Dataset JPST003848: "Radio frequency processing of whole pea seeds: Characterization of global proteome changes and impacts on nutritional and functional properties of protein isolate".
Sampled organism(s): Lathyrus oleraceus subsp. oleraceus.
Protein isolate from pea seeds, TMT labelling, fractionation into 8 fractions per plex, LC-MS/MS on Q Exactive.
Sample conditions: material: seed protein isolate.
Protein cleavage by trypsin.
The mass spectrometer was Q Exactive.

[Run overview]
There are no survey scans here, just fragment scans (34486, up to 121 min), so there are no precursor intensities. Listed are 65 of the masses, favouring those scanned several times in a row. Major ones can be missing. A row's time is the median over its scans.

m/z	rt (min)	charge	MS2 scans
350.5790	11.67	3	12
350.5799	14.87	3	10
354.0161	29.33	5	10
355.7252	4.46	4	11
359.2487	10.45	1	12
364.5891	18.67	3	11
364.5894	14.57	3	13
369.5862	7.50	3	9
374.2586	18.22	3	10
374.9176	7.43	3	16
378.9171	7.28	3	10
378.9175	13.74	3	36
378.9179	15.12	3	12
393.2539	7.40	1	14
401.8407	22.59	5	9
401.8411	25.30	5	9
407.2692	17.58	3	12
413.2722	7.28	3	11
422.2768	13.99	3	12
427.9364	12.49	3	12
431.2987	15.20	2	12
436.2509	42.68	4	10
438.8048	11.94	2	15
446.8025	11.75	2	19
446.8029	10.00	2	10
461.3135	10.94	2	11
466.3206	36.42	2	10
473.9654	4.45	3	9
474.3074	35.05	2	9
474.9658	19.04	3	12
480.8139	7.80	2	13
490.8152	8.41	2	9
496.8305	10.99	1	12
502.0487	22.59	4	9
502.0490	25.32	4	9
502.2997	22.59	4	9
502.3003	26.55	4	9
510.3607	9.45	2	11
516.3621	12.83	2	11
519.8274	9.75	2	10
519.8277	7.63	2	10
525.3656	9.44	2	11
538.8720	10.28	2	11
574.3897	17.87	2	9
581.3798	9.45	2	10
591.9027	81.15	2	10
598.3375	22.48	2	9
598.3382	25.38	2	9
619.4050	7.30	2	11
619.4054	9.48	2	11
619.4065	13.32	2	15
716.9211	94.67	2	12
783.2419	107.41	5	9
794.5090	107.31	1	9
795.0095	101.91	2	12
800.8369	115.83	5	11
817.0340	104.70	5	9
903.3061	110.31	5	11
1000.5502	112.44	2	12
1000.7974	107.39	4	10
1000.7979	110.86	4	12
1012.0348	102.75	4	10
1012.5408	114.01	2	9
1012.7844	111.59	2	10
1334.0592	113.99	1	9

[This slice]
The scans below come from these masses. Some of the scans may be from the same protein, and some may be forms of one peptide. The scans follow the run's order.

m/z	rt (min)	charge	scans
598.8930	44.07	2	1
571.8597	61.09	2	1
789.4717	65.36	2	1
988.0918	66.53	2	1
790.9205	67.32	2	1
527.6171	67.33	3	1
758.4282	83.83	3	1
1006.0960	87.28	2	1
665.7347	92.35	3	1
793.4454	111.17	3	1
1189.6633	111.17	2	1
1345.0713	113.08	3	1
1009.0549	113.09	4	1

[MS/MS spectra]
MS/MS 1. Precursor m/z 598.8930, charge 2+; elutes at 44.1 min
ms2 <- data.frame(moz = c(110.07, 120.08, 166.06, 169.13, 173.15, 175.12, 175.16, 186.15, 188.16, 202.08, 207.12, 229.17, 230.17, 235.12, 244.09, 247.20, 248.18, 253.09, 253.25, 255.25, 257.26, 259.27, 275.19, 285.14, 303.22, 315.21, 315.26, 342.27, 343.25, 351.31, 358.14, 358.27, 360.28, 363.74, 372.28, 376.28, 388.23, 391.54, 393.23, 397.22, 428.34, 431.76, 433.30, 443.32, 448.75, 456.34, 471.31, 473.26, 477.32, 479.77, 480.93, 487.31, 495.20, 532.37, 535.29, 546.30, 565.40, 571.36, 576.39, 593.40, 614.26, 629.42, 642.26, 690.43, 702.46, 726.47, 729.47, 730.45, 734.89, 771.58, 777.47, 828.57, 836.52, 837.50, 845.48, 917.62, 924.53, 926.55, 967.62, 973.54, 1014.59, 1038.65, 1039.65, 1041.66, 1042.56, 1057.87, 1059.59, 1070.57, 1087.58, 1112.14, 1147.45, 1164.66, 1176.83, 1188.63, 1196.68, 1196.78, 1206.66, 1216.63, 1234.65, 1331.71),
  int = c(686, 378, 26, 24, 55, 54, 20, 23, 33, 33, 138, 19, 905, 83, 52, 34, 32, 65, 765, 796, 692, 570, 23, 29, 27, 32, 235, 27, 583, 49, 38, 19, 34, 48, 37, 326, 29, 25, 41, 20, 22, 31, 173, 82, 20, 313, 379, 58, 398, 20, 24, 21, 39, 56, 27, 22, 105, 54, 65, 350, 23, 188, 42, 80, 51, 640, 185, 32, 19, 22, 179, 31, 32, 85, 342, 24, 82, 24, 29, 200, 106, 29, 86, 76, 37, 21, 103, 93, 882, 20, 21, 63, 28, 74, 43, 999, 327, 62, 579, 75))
Ion assignments: 376.28 [y1] | 433.30 [y2] | 532.37 [y3] | 629.42 [y4] | 315.21 [y4 2+] | 726.47 [y5] | 363.74 [y5 2+] | 343.25 [b1] | 471.31 [b2] | 358.27 [y1-H2O] | 837.50 [y6-NH3] | 315.26 [a1] | 443.32 [a2] | 1196.78 [prec] | 230.17 [cleaved tag]
Proposed peptide: [+229.1629]-LQPPVGK[+229.1629]
Certainty: high, 90%
Not ruled out: none found

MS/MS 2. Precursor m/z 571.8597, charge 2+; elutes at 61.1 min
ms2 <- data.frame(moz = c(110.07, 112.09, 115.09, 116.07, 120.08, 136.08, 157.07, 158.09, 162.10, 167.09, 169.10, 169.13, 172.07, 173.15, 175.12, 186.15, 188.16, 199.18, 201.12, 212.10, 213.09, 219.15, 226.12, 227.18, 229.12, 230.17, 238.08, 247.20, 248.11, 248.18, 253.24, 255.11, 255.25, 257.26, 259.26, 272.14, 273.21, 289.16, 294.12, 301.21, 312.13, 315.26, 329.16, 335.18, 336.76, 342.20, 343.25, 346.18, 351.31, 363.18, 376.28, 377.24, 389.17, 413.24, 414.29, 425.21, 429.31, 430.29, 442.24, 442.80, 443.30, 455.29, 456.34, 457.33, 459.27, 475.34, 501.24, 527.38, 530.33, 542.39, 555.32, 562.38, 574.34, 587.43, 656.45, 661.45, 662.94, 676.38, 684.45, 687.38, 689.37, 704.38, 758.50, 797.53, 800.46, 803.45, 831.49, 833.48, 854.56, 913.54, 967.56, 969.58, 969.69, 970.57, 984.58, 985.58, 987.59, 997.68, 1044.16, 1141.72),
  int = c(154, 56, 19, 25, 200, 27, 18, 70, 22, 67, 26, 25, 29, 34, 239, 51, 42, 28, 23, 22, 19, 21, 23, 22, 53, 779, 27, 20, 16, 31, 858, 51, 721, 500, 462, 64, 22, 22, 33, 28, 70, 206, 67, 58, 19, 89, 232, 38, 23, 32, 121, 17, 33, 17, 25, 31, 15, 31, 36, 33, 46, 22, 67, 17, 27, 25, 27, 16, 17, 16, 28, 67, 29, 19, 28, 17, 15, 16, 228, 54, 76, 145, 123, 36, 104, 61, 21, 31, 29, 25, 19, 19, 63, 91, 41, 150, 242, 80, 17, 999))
Ion assignments: 175.12 [y1] | 289.16 [y2] | 346.18 [y3] | 459.27 [y4] | 687.38 [y6] | 800.46 [y7] | 343.25 [b1] | 456.34 [b2] | 684.45 [b4] | 797.53 [b5] | 854.56 [b6] | 158.09 [y1-NH3] | 272.14 [y2-NH3] | 329.16 [y3-NH3] | 442.24 [y4-NH3] | 555.32 [y5-NH3] | 315.26 [a1] | 656.45 [a4] | 112.09 [R-NH3 immonium] | 230.17 [cleaved tag]
Proposed peptide: [+229.1629]-IIDLIGNR
Certainty: very high, 99%
Not ruled out: none found

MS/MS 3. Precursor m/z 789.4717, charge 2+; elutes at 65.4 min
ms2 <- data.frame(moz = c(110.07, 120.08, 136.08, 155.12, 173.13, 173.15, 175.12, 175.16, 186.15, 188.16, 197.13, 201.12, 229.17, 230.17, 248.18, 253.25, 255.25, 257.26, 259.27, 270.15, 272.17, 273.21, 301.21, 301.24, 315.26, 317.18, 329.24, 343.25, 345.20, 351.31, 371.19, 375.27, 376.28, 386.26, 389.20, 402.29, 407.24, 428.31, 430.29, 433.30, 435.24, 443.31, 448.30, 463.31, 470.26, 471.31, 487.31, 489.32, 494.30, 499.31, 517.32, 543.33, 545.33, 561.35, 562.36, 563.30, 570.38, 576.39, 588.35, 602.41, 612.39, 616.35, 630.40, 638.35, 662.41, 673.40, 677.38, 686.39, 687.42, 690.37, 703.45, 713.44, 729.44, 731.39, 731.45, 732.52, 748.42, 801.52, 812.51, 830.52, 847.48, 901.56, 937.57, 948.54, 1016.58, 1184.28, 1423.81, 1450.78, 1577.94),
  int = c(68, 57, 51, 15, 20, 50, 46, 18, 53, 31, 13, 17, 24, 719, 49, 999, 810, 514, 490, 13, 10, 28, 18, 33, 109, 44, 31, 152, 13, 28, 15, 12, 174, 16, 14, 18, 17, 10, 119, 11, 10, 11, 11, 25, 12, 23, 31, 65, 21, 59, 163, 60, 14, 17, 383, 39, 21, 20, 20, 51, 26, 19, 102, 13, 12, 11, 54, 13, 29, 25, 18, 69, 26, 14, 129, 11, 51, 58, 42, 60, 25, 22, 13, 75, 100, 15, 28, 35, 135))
Ion assignments: 376.28 [y1] | 562.36 [y2] | 677.38 [y3] | 748.42 [y4] | 847.48 [y5] | 948.54 [y6] | 343.25 [b1] | 430.29 [b2] | 517.32 [b3] | 630.40 [b4] | 731.45 [b5] | 830.52 [b6] | 901.56 [b7] | 1016.58 [b8] | 545.33 [y2-NH3] | 731.39 [y4-NH3] | 499.31 [b3-H2O] | 612.39 [b4-H2O] | 713.44 [b5-H2O] | 812.51 [b6-H2O] | 315.26 [a1] | 402.29 [a2] | 489.32 [a3] | 602.41 [a4] | 703.45 [a5] | 1577.94 [prec] | 389.20 [internal SSIT] | 230.17 [cleaved tag]
Proposed peptide: [+229.1629]-LSSITVADWK[+229.1629]
Certainty: very high, 99%
Not ruled out: none found

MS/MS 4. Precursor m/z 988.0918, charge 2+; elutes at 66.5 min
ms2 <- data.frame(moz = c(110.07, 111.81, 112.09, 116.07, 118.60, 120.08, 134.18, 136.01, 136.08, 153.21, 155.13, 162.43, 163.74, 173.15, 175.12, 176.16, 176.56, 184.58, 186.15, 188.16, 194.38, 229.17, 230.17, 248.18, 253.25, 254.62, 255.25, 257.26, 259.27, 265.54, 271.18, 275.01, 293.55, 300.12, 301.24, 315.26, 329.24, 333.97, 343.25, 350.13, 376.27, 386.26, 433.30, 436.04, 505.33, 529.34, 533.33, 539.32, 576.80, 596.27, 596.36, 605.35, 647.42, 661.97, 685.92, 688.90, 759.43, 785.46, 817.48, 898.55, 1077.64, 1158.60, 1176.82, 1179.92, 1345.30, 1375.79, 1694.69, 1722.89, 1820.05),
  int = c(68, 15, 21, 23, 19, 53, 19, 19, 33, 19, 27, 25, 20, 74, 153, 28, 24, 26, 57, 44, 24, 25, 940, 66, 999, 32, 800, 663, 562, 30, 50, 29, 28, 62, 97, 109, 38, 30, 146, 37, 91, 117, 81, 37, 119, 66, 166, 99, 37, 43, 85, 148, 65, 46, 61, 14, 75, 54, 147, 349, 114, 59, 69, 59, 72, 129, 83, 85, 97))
Ion assignments: 175.12 [y1] | 529.34 [y5] | 785.46 [y8] | 898.55 [y9] | 685.92 [y11 2+] | 343.25 [b1] | 605.35 [b3] | 1077.64 [b5] | 1375.79 [b8] | 759.43 [b10 2+] | 271.18 [y2-NH3] | 315.26 [a1] | 112.09 [R-NH3 immonium] | 120.08 [F immonium] | 230.17 [cleaved tag]
Proposed peptide: [+229.1629]-IFDK[+229.1629]DIGQAAGLLR
Certainty: very high, 99%
Not ruled out: none found

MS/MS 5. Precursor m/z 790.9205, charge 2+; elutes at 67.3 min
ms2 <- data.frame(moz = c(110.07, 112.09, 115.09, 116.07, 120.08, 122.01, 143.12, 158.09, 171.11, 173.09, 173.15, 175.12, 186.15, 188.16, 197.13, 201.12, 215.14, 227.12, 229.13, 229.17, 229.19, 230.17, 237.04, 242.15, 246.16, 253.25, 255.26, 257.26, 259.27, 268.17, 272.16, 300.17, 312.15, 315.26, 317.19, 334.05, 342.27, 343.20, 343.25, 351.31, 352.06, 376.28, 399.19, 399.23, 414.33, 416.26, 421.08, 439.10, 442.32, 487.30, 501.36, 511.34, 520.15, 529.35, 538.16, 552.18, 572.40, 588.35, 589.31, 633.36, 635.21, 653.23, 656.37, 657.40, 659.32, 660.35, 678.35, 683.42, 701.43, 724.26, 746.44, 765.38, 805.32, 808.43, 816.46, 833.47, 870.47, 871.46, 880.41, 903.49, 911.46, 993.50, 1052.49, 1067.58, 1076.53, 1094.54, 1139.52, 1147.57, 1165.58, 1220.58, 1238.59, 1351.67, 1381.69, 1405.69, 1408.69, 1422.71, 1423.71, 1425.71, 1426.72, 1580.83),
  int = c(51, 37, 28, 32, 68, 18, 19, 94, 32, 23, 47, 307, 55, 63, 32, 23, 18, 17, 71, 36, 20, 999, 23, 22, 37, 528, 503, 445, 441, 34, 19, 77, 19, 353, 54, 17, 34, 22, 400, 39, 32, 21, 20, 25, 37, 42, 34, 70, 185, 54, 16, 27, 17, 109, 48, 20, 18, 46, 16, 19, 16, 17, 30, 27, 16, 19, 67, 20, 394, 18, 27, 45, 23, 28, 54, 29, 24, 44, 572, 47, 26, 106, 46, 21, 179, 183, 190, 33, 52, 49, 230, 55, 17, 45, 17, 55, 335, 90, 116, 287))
Ion assignments: 175.12 [y1] | 246.16 [y2] | 317.19 [y3] | 416.26 [y4] | 487.30 [y5] | 588.35 [y6] | 701.43 [y7] | 816.46 [y8] | 903.49 [y9] | 1052.49 [y10] | 1139.52 [y11] | 1238.59 [y12] | 343.25 [b1] | 442.32 [b2] | 529.35 [b3] | 678.35 [b4] | 765.38 [b5] | 880.41 [b6] | 993.50 [b7] | 1094.54 [b8] | 1165.58 [b9] | 158.09 [y1-NH3] | 229.13 [y2-NH3] | 300.17 [y3-NH3] | 399.23 [y4-NH3] | 683.42 [y7-H2O] | 1220.58 [y12-H2O] | 511.34 [b3-H2O] | 1076.53 [b8-H2O] | 1147.57 [b9-H2O] | 315.26 [a1] | 414.33 [a2] | 501.36 [a3] | 1580.83 [prec] | 143.12 [internal AV-CO] | 171.11 [internal AV] | 173.09 [internal TA] | 197.13 [internal IT-H2O] | 215.14 [internal IT] | 237.04 [internal SC[+45.9877]] | 242.15 [internal AVA] | 272.16 [internal TAV] | 334.05 [internal C[+45.9877]SD-H2O] | 343.20 [internal TAVA] | 352.06 [internal C[+45.9877]SD] | 439.10 [internal SC[+45.9877]SD] | 112.09 [R-NH3 immonium] | 230.17 [cleaved tag]
Proposed peptide: [+229.1629]-IVSC[+45.9877]SDITAVAAR
Certainty: high, 90%
Not ruled out: none found

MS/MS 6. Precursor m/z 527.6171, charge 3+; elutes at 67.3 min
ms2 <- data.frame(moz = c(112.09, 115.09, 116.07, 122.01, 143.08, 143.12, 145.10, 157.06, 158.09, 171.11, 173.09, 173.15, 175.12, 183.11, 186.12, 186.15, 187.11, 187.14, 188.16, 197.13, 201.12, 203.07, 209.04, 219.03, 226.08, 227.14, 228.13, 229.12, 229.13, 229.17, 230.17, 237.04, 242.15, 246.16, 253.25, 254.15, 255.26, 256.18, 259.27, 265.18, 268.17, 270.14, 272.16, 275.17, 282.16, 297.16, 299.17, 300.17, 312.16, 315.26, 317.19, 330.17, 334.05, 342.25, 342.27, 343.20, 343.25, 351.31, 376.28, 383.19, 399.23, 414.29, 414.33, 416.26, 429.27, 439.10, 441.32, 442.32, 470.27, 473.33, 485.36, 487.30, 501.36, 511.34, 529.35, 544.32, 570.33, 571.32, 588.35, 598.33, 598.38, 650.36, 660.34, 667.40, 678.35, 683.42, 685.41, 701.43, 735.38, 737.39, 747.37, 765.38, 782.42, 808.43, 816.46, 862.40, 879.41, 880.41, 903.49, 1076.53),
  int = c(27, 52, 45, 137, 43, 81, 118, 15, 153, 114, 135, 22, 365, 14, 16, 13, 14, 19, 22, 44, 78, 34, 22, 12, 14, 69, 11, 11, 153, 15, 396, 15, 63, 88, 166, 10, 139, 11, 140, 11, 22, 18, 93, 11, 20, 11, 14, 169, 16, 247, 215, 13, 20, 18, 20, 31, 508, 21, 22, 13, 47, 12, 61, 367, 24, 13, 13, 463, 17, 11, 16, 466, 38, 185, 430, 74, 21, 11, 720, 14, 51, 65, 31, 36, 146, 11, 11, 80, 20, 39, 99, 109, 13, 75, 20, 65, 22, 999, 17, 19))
The same neutral mass as scan 5, in a different charge state and at about the same time. The peaks in common include that scan's y2, y3, y4, y5, y6, y7, y8 and y9.
Ion assignments: 175.12 [y1] | 246.16 [y2] | 317.19 [y3] | 416.26 [y4] | 487.30 [y5] | 588.35 [y6] | 701.43 [y7] | 816.46 [y8] | 903.49 [y9] | 343.25 [b1] | 442.32 [b2] | 529.35 [b3] | 678.35 [b4] | 765.38 [b5] | 880.41 [b6] | 158.09 [y1-NH3] | 229.13 [y2-NH3] | 300.17 [y3-NH3] | 399.23 [y4-NH3] | 470.27 [y5-NH3] | 570.33 [y6-H2O] | 571.32 [y6-NH3] | 683.42 [y7-H2O] | 511.34 [b3-H2O] | 660.34 [b4-H2O] | 747.37 [b5-H2O] | 862.40 [b6-H2O] | 1076.53 [b8-H2O] | 315.26 [a1] | 414.33 [a2] | 501.36 [a3] | 650.36 [a4] | 737.39 [a5] | 115.09 [internal AA-CO] | 143.08 [internal AA] | 143.12 [internal AV-CO] | 145.10 [internal TA-CO] | 171.11 [internal AV] | 173.09 [internal TA] | 187.11 [internal VS] | 201.12 [internal DI-CO] | 203.07 [internal SD] | 209.04 [internal SC[+45.9877]-CO] | 219.03 [internal SC[+45.9877]-H2O] | 229.12 [internal DI] | 237.04 [internal SC[+45.9877]] | 242.15 [internal AVA] | 254.15 [internal TAV-H2O] | 272.16 [internal TAV] | 312.16 [internal DIT-H2O] | 330.17 [internal DIT] | 343.20 [internal TAVA] | 439.10 [internal SC[+45.9877]SD] | 112.09 [R-NH3 immonium] | 230.17 [cleaved tag]
Proposed peptide: [+229.1629]-IVSC[+45.9877]SDITAVAAR
Certainty: high, 90%
Not ruled out: none found

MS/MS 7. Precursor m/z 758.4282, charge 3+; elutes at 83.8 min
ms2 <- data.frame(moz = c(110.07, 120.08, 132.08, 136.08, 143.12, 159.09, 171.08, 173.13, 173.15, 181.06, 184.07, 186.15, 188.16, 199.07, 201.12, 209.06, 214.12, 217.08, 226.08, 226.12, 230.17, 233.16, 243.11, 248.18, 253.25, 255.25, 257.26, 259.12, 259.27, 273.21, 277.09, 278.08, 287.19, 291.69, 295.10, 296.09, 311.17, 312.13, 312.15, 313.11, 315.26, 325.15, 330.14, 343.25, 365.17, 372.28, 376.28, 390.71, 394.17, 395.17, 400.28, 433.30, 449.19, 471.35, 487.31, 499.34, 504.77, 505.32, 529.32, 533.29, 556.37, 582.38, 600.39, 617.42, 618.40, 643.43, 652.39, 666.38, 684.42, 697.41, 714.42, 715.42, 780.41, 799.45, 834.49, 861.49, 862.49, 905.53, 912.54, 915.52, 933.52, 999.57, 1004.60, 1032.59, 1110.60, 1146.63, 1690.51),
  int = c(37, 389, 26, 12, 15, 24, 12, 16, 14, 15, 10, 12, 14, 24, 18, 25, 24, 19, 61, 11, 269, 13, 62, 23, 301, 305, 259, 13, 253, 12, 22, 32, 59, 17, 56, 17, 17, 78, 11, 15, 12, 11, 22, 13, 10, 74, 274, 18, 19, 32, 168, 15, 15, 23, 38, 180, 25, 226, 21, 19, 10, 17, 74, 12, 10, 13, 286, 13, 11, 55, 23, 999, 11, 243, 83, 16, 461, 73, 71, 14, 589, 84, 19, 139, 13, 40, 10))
Ion assignments: 376.28 [y1] | 505.32 [y2] | 652.39 [y3] | 799.45 [y4] | 912.54 [y5] | 999.57 [y6] | 287.19 [b1] | 400.28 [b2] | 499.34 [b3] | 600.39 [b4] | 715.42 [b5] | 862.49 [b6] | 933.52 [b7] | 1032.59 [b8] | 1146.63 [b9] | 487.31 [y2-H2O] | 1110.60 [y7-NH3] | 582.38 [b4-H2O] | 697.41 [b5-H2O] | 915.52 [b7-H2O] | 372.28 [a2] | 471.35 [a3] | 834.49 [a6] | 905.53 [a7] | 1004.60 [a8] | 173.13 [internal VT-CO] | 199.07 [internal TD-H2O] | 201.12 [internal VT] | 214.12 [internal VN] | 217.08 [internal TD] | 243.11 [internal NQ] | 312.13 [internal NQS-H2O] | 330.14 [internal NQS] | 120.08 [F immonium] | 230.17 [cleaved tag]
Proposed peptide: [+229.1629]-GIVTDFAVNQSLFFEK[+229.1629]
Certainty: very high, 99%
Not ruled out: none found

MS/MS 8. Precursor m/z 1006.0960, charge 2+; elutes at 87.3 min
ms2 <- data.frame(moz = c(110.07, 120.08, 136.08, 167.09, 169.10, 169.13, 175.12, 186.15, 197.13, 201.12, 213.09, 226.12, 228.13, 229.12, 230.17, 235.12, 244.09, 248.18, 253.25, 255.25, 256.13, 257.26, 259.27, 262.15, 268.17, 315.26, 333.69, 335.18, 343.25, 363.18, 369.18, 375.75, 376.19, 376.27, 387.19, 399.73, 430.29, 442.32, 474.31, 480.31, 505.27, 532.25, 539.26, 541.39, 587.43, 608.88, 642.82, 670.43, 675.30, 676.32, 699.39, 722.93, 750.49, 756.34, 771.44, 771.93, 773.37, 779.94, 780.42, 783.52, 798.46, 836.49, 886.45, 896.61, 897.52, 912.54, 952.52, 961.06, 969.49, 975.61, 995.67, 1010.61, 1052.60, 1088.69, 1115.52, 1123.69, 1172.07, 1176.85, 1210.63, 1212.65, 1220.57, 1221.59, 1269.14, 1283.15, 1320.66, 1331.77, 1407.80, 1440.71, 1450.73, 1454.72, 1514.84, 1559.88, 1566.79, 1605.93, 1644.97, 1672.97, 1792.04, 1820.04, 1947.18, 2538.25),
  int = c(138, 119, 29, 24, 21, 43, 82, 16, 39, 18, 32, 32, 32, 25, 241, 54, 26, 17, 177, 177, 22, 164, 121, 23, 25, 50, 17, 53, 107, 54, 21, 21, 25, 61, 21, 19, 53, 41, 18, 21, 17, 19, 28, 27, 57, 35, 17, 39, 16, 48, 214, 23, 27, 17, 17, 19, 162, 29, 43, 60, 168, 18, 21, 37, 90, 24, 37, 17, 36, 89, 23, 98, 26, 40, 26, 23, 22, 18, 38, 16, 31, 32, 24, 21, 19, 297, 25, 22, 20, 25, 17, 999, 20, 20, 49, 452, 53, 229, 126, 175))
Ion assignments: 175.12 [y1] | 343.25 [b1] | 442.32 [b2] | 541.39 [b3] | 670.43 [b4] | 783.52 [b5] | 896.61 [b6] | 995.67 [b7] | 952.52 [y9-CH4SO] | 1820.04 [b15-NH3] | 315.26 [a1] | 230.17 [cleaved tag]
Proposed peptide: [+229.1629]-IVVELIVPVAIEQGM[+15.9949]R
Certainty: high, 90%
Not ruled out: none found

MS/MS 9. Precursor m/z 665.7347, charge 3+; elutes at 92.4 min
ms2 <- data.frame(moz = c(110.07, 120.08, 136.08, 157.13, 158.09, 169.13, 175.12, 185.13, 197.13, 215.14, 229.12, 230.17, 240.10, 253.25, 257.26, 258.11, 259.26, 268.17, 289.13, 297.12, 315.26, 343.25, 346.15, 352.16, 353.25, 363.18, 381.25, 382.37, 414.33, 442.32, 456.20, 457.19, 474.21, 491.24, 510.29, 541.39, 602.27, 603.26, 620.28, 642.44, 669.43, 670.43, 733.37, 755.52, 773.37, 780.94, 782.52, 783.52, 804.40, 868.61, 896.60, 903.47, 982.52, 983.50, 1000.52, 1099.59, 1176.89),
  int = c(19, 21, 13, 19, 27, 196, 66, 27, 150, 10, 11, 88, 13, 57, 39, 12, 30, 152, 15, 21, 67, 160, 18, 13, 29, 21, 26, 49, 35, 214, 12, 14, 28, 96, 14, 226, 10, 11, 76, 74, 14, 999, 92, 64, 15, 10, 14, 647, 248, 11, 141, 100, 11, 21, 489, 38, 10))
Relative to scan 8, this peptide measures about 16.00 Da lighter. The peaks in common include that scan's b1, b2, b3, b4, b5, b6 and y1.
Ion assignments: 175.12 [y1] | 363.18 [y3] | 491.24 [y4] | 620.28 [y5] | 733.37 [y6] | 804.40 [y7] | 903.47 [y8] | 1000.52 [y9] | 1099.59 [y10] | 343.25 [b1] | 442.32 [b2] | 541.39 [b3] | 670.43 [b4] | 783.52 [b5] | 896.60 [b6] | 158.09 [y1-NH3] | 289.13 [y2-NH3] | 346.15 [y3-NH3] | 474.21 [y4-NH3] | 602.27 [y5-H2O] | 603.26 [y5-NH3] | 982.52 [y9-H2O] | 983.50 [y9-NH3] | 315.26 [a1] | 414.33 [a2] | 642.44 [a4] | 755.52 [a5] | 868.61 [a6] | 157.13 [internal AI-CO] | 169.13 [internal VP-CO] | 185.13 [internal AI] | 197.13 [internal VP] | 229.12 [internal VE] | 240.10 [internal EQ-H2O] | 258.11 [internal EQ] | 268.17 [internal PVA] | 381.25 [internal PVAI] | 510.29 [internal PVAIE] | 230.17 [cleaved tag]
Proposed peptide: [+229.1629]-IVVELIVPVAIEQGMR
Certainty: very high, 99%
Not ruled out: none found

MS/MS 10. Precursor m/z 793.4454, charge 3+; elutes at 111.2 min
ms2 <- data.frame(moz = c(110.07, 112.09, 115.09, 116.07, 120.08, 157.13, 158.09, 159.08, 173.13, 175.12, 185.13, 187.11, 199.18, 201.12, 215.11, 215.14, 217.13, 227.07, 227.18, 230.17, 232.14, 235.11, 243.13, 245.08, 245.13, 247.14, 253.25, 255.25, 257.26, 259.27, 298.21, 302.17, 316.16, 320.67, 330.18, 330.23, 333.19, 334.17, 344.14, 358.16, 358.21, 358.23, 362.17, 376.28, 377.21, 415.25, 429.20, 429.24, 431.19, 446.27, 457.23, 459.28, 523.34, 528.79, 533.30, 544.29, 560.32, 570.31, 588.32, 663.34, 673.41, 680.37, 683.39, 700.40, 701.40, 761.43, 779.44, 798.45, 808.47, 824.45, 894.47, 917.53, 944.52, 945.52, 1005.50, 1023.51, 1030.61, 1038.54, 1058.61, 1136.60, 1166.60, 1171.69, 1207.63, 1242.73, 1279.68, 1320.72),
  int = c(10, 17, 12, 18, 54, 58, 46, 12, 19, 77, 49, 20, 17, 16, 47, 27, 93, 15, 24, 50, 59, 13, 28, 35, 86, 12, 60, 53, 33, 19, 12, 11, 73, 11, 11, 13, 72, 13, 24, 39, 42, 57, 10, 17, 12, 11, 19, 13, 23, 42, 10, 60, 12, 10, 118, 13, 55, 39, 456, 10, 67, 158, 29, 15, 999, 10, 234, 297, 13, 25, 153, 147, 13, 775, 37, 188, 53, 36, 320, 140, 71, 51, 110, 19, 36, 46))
Ion assignments: 175.12 [y1] | 232.14 [y2] | 333.19 [y3] | 446.27 [y4] | 533.30 [y5] | 680.37 [y6] | 779.44 [y7] | 894.47 [y8] | 1023.51 [y9] | 1136.60 [y10] | 1207.63 [y11] | 1320.72 [y12] | 358.23 [b1] | 459.28 [b2] | 588.32 [b3] | 701.40 [b4] | 798.45 [b5] | 945.52 [b6] | 1058.61 [b7] | 1171.69 [b8] | 1242.73 [b9] | 158.09 [y1-NH3] | 215.11 [y2-NH3] | 316.16 [y3-NH3] | 429.24 [y4-NH3] | 663.34 [y6-NH3] | 761.43 [y7-H2O] | 1005.50 [y9-H2O] | 570.31 [b3-H2O] | 683.39 [b4-H2O] | 330.23 [a1] | 560.32 [a3] | 673.41 [a4] | 917.53 [a6] | 1030.61 [a7] | 157.13 [internal LA-CO] | 159.08 [internal TG] | 173.13 [internal SI-CO] | 185.13 [internal LA] | 199.18 [internal LL-CO] | 201.12 [internal SI] | 215.14 [internal IT] | 217.13 [internal PF-CO] | 227.07 [internal ED-H2O] | 227.18 [internal LL] | 235.11 [internal FS] | 243.13 [internal EL] | 245.08 [internal ED] | 245.13 [internal PF] | 247.14 [internal VF] | 298.21 [internal LLA] | 302.17 [internal SIT] | 334.17 [internal VFS] | 344.14 [internal EDV] | 358.16 [internal IED] | 358.21 [internal LPF] | 362.17 [internal DVF] | 429.20 [internal AIED] | 457.23 [internal IEDV] | 112.09 [R-NH3 immonium] | 120.08 [F immonium] | 230.17 [cleaved tag]
Proposed peptide: [+229.1629]-QTELPFLLAIEDVFSITGR
Certainty: very high, 99%
Not ruled out: none found

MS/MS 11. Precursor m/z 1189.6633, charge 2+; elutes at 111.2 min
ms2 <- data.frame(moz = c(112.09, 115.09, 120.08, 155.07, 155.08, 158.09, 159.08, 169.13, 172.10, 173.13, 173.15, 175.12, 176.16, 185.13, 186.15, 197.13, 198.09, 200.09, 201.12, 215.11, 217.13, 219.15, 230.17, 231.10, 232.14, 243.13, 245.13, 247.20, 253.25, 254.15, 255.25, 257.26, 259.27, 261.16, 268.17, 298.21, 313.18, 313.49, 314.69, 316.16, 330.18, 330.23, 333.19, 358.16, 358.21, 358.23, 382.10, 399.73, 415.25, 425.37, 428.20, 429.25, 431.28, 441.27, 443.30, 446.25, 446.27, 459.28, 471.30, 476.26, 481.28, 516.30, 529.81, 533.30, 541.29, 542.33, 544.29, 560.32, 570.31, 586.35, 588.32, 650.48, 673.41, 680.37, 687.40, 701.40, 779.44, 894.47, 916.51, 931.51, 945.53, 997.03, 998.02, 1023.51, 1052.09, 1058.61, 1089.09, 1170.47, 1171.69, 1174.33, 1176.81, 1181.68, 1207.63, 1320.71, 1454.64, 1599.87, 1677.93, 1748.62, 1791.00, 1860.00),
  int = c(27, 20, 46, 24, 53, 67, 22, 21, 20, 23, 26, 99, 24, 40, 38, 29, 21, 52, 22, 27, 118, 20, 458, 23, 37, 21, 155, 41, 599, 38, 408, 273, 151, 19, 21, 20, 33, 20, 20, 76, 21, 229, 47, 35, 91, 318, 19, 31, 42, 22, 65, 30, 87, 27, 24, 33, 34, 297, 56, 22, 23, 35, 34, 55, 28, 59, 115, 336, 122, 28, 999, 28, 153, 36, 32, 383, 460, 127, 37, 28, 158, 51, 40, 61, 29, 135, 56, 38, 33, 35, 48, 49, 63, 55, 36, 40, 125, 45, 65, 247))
Same neutral mass as scan 10, at another charge and at about the same time. Recurring here: scan 10's y4, y5, y6, y7, y8, y9, y11 and y12.
Ion assignments: 175.12 [y1] | 232.14 [y2] | 333.19 [y3] | 446.27 [y4] | 533.30 [y5] | 680.37 [y6] | 779.44 [y7] | 894.47 [y8] | 1023.51 [y9] | 1207.63 [y11] | 1320.71 [y12] | 1677.93 [y15] | 1791.00 [y16] | 358.23 [b1] | 459.28 [b2] | 588.32 [b3] | 701.40 [b4] | 945.53 [b6] | 1058.61 [b7] | 1171.69 [b8] | 158.09 [y1-NH3] | 215.11 [y2-NH3] | 316.16 [y3-NH3] | 429.25 [y4-NH3] | 441.27 [b2-H2O] | 570.31 [b3-H2O] | 330.23 [a1] | 431.28 [a2] | 560.32 [a3] | 673.41 [a4] | 159.08 [internal TG] | 173.13 [internal SI-CO] | 185.13 [internal LA] | 201.12 [internal SI] | 217.13 [internal PF-CO] | 231.10 [internal TE] | 243.13 [internal EL] | 245.13 [internal PF] | 261.16 [internal FL] | 298.21 [internal LLA] | 358.16 [internal IED] | 358.21 [internal LPF] | 471.30 [internal LPFL] | 542.33 [internal PFLLA] | 112.09 [R-NH3 immonium] | 120.08 [F immonium] | 230.17 [cleaved tag]
Proposed peptide: [+229.1629]-QTELPFLLAIEDVFSITGR
Certainty: very high, 99%
Not ruled out: none found

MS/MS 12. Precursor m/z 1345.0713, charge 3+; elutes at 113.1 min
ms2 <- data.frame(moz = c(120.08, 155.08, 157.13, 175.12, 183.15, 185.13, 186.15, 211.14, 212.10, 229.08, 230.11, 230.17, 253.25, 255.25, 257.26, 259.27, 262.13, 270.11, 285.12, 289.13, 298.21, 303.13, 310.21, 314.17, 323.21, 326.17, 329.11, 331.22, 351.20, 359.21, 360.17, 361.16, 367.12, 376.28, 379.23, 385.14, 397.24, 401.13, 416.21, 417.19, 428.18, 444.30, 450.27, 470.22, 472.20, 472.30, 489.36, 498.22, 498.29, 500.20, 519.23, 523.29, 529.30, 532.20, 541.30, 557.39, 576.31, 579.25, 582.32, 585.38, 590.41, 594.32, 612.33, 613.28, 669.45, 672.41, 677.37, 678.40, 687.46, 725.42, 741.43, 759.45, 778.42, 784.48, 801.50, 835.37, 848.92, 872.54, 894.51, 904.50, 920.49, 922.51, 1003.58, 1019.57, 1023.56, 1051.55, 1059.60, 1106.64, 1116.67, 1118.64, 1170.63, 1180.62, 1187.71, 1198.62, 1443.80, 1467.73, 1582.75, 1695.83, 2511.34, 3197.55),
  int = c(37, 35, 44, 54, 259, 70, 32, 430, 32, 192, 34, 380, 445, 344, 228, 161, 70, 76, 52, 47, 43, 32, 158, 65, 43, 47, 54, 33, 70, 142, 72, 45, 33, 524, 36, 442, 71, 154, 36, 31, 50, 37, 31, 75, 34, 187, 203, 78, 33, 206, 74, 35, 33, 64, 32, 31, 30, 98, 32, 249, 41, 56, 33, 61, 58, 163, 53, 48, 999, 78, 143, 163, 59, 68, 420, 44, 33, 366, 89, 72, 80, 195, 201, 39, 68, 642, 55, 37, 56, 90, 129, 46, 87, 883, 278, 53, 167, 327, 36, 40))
Ion assignments: 376.28 [y1] | 489.36 [y2] | 590.41 [y3] | 687.46 [y4] | 801.50 [y5] | 872.54 [y6] | 1003.58 [y7] | 1116.67 [y8] | 1187.71 [y9] | 359.21 [b1] | 472.30 [b2] | 585.38 [b3] | 672.41 [b4] | 759.45 [b5] | 922.51 [b6] | 1051.55 [b7] | 1198.62 [b8] | 1467.73 [b11] | 1582.75 [b12] | 1695.83 [b13] | 669.45 [y4-H2O] | 784.48 [y5-NH3] | 741.43 [b5-H2O] | 904.50 [b6-H2O] | 1180.62 [b8-H2O] | 331.22 [a1] | 444.30 [a2] | 557.39 [a3] | 894.51 [a6] | 1023.56 [a7] | 1170.63 [a8] | 157.13 [internal AL-CO] | 183.15 [internal IP-CO] | 185.13 [internal AL] | 211.14 [internal IP] | 212.10 [internal NP] | 270.11 [internal PGD] | 298.21 [internal ALL] | 303.13 [internal SGSA] | 310.21 [internal PIV] | 314.17 [internal ALE] | 326.17 [internal DIP] | 385.14 [internal PGDD] | 397.24 [internal PIVS] | 498.22 [internal PGDDI] | 541.30 [internal PIVSGS] | 120.08 [F immonium] | 230.17 [cleaved tag]
Proposed peptide: [+229.1629]-ELLSSYEFPGDDIPIVSGSALLALEALMANPTLK[+229.1629]
Certainty: very high, 99%
Not ruled out: none found

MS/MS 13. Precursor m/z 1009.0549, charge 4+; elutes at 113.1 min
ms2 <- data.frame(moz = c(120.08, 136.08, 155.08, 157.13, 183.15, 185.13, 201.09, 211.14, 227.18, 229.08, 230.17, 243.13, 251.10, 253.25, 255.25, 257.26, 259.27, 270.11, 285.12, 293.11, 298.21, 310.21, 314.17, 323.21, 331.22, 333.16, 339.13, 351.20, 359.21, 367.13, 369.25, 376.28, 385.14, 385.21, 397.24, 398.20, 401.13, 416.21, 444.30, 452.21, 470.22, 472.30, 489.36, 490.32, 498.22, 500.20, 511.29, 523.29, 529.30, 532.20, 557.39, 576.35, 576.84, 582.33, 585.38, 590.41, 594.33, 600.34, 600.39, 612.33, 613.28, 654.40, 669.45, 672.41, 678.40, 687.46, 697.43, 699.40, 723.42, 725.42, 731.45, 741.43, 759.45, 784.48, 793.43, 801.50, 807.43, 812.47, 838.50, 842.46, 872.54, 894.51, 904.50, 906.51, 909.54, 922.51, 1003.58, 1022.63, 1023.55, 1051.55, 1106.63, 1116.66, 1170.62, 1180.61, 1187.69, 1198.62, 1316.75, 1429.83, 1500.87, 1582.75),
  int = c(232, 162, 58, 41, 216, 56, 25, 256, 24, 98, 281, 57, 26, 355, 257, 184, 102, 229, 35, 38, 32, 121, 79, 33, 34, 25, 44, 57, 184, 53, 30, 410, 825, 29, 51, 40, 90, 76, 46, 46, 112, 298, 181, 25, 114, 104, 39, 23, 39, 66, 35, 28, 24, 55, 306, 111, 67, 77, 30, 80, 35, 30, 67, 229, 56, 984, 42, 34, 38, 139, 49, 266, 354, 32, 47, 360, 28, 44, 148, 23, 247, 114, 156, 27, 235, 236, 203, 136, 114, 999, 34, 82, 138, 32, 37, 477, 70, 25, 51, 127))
The same neutral mass as scan 12, in a different charge state and at about the same time. Shared peaks include scan 12's y2, y3, y4, y5, y6, y7, y8 and y9.
Ion assignments: 376.28 [y1] | 489.36 [y2] | 590.41 [y3] | 687.46 [y4] | 801.50 [y5] | 872.54 [y6] | 1003.58 [y7] | 1116.66 [y8] | 1187.69 [y9] | 1316.75 [y10] | 1429.83 [y11] | 1500.87 [y12] | 359.21 [b1] | 472.30 [b2] | 585.38 [b3] | 672.41 [b4] | 759.45 [b5] | 922.51 [b6] | 1051.55 [b7] | 1198.62 [b8] | 1582.75 [b12] | 669.45 [y4-H2O] | 784.48 [y5-NH3] | 654.40 [b4-H2O] | 741.43 [b5-H2O] | 904.50 [b6-H2O] | 1180.61 [b8-H2O] | 331.22 [a1] | 444.30 [a2] | 557.39 [a3] | 731.45 [a5] | 894.51 [a6] | 1023.55 [a7] | 1170.62 [a8] | 155.08 [internal PG] | 157.13 [internal AL-CO] | 183.15 [internal IP-CO] | 185.13 [internal AL] | 201.09 [internal EA] | 211.14 [internal IP] | 227.18 [internal LL] | 243.13 [internal LE] | 251.10 [internal SY] | 270.11 [internal PGD] | 293.11 [internal YE] | 298.21 [internal ALL] | 310.21 [internal PIV] | 314.17 [internal ALE] | 369.25 [internal ALLA] | 385.14 [internal PGDD] | 385.21 [internal ALEA] | 397.24 [internal PIVS] | 498.22 [internal PGDDI] | 120.08 [F immonium] | 136.08 [Y immonium] | 230.17 [cleaved tag]
Proposed peptide: [+229.1629]-ELLSSYEFPGDDIPIVSGSALLALEALMANPTLK[+229.1629]
Certainty: very high, 99%
Not ruled out: none found

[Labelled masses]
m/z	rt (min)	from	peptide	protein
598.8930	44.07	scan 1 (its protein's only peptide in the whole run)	[+229.1629]-LQPPVGK[+229.1629]	Ubiquitin-like domain-containing protein (A0A9D4VZP3) (rests on one peptide)
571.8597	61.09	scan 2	[+229.1629]-IIDLIGNR	Leucine-rich repeat-containing N-terminal plant-type domain-containing protein (A0A9D4X4H5)
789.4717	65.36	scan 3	[+229.1629]-LSSITVADWK[+229.1629]	Leucine-rich repeat-containing N-terminal plant-type domain-containing protein (A0A9D4X4H5)
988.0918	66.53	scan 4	[+229.1629]-IFDK[+229.1629]DIGQAAGLLR	Peroxidase (A0A9D4WDI6)
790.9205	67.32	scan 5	[+229.1629]-IVSC[+45.9877]SDITAVAAR	Peroxidase (A0A9D4WDI6)
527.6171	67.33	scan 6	[+229.1629]-IVSC[+45.9877]SDITAVAAR	Peroxidase (A0A9D4WDI6)
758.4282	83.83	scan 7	[+229.1629]-GIVTDFAVNQSLFFEK[+229.1629]	Peroxidase (A0A9D4WDI6)
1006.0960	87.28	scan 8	[+229.1629]-IVVELIVPVAIEQGM[+15.9949]R	Elongation factor Tu (A0A9D4WT90)
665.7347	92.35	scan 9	[+229.1629]-IVVELIVPVAIEQGMR	Elongation factor Tu (A0A9D4WT90)
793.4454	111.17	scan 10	[+229.1629]-QTELPFLLAIEDVFSITGR	Elongation factor Tu (A0A9D4WT90)
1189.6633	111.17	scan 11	[+229.1629]-QTELPFLLAIEDVFSITGR	Elongation factor Tu (A0A9D4WT90)
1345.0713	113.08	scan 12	[+229.1629]-ELLSSYEFPGDDIPIVSGSALLALEALMANPTLK[+229.1629]	Elongation factor Tu (A0A9D4WT90)
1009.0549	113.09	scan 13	[+229.1629]-ELLSSYEFPGDDIPIVSGSALLALEALMANPTLK[+229.1629]	Elongation factor Tu (A0A9D4WT90)

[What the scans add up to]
- Scans 2 and 3: 2 peptides of Leucine-rich repeat-containing N-terminal plant-type domain-containing protein (KIW84_057927, A0A9D4X4H5). These scans cover residues 112-121 and 139-146 of its 372 residues.
- Scans 4, 5, 6 and 7: 3 peptides of Peroxidase (KIW84_065152, A0A9D4WDI6). These scans cover residues 59-72, 129-141 and 287-302 of its 352 residues.
- Scans 8, 9, 10, 11, 12 and 13: 3 peptides of Elongation factor Tu (KIW84_053455, A0A9D4WT90). These scans cover residues 235-268, 295-313 and 453-468 of its 488 residues.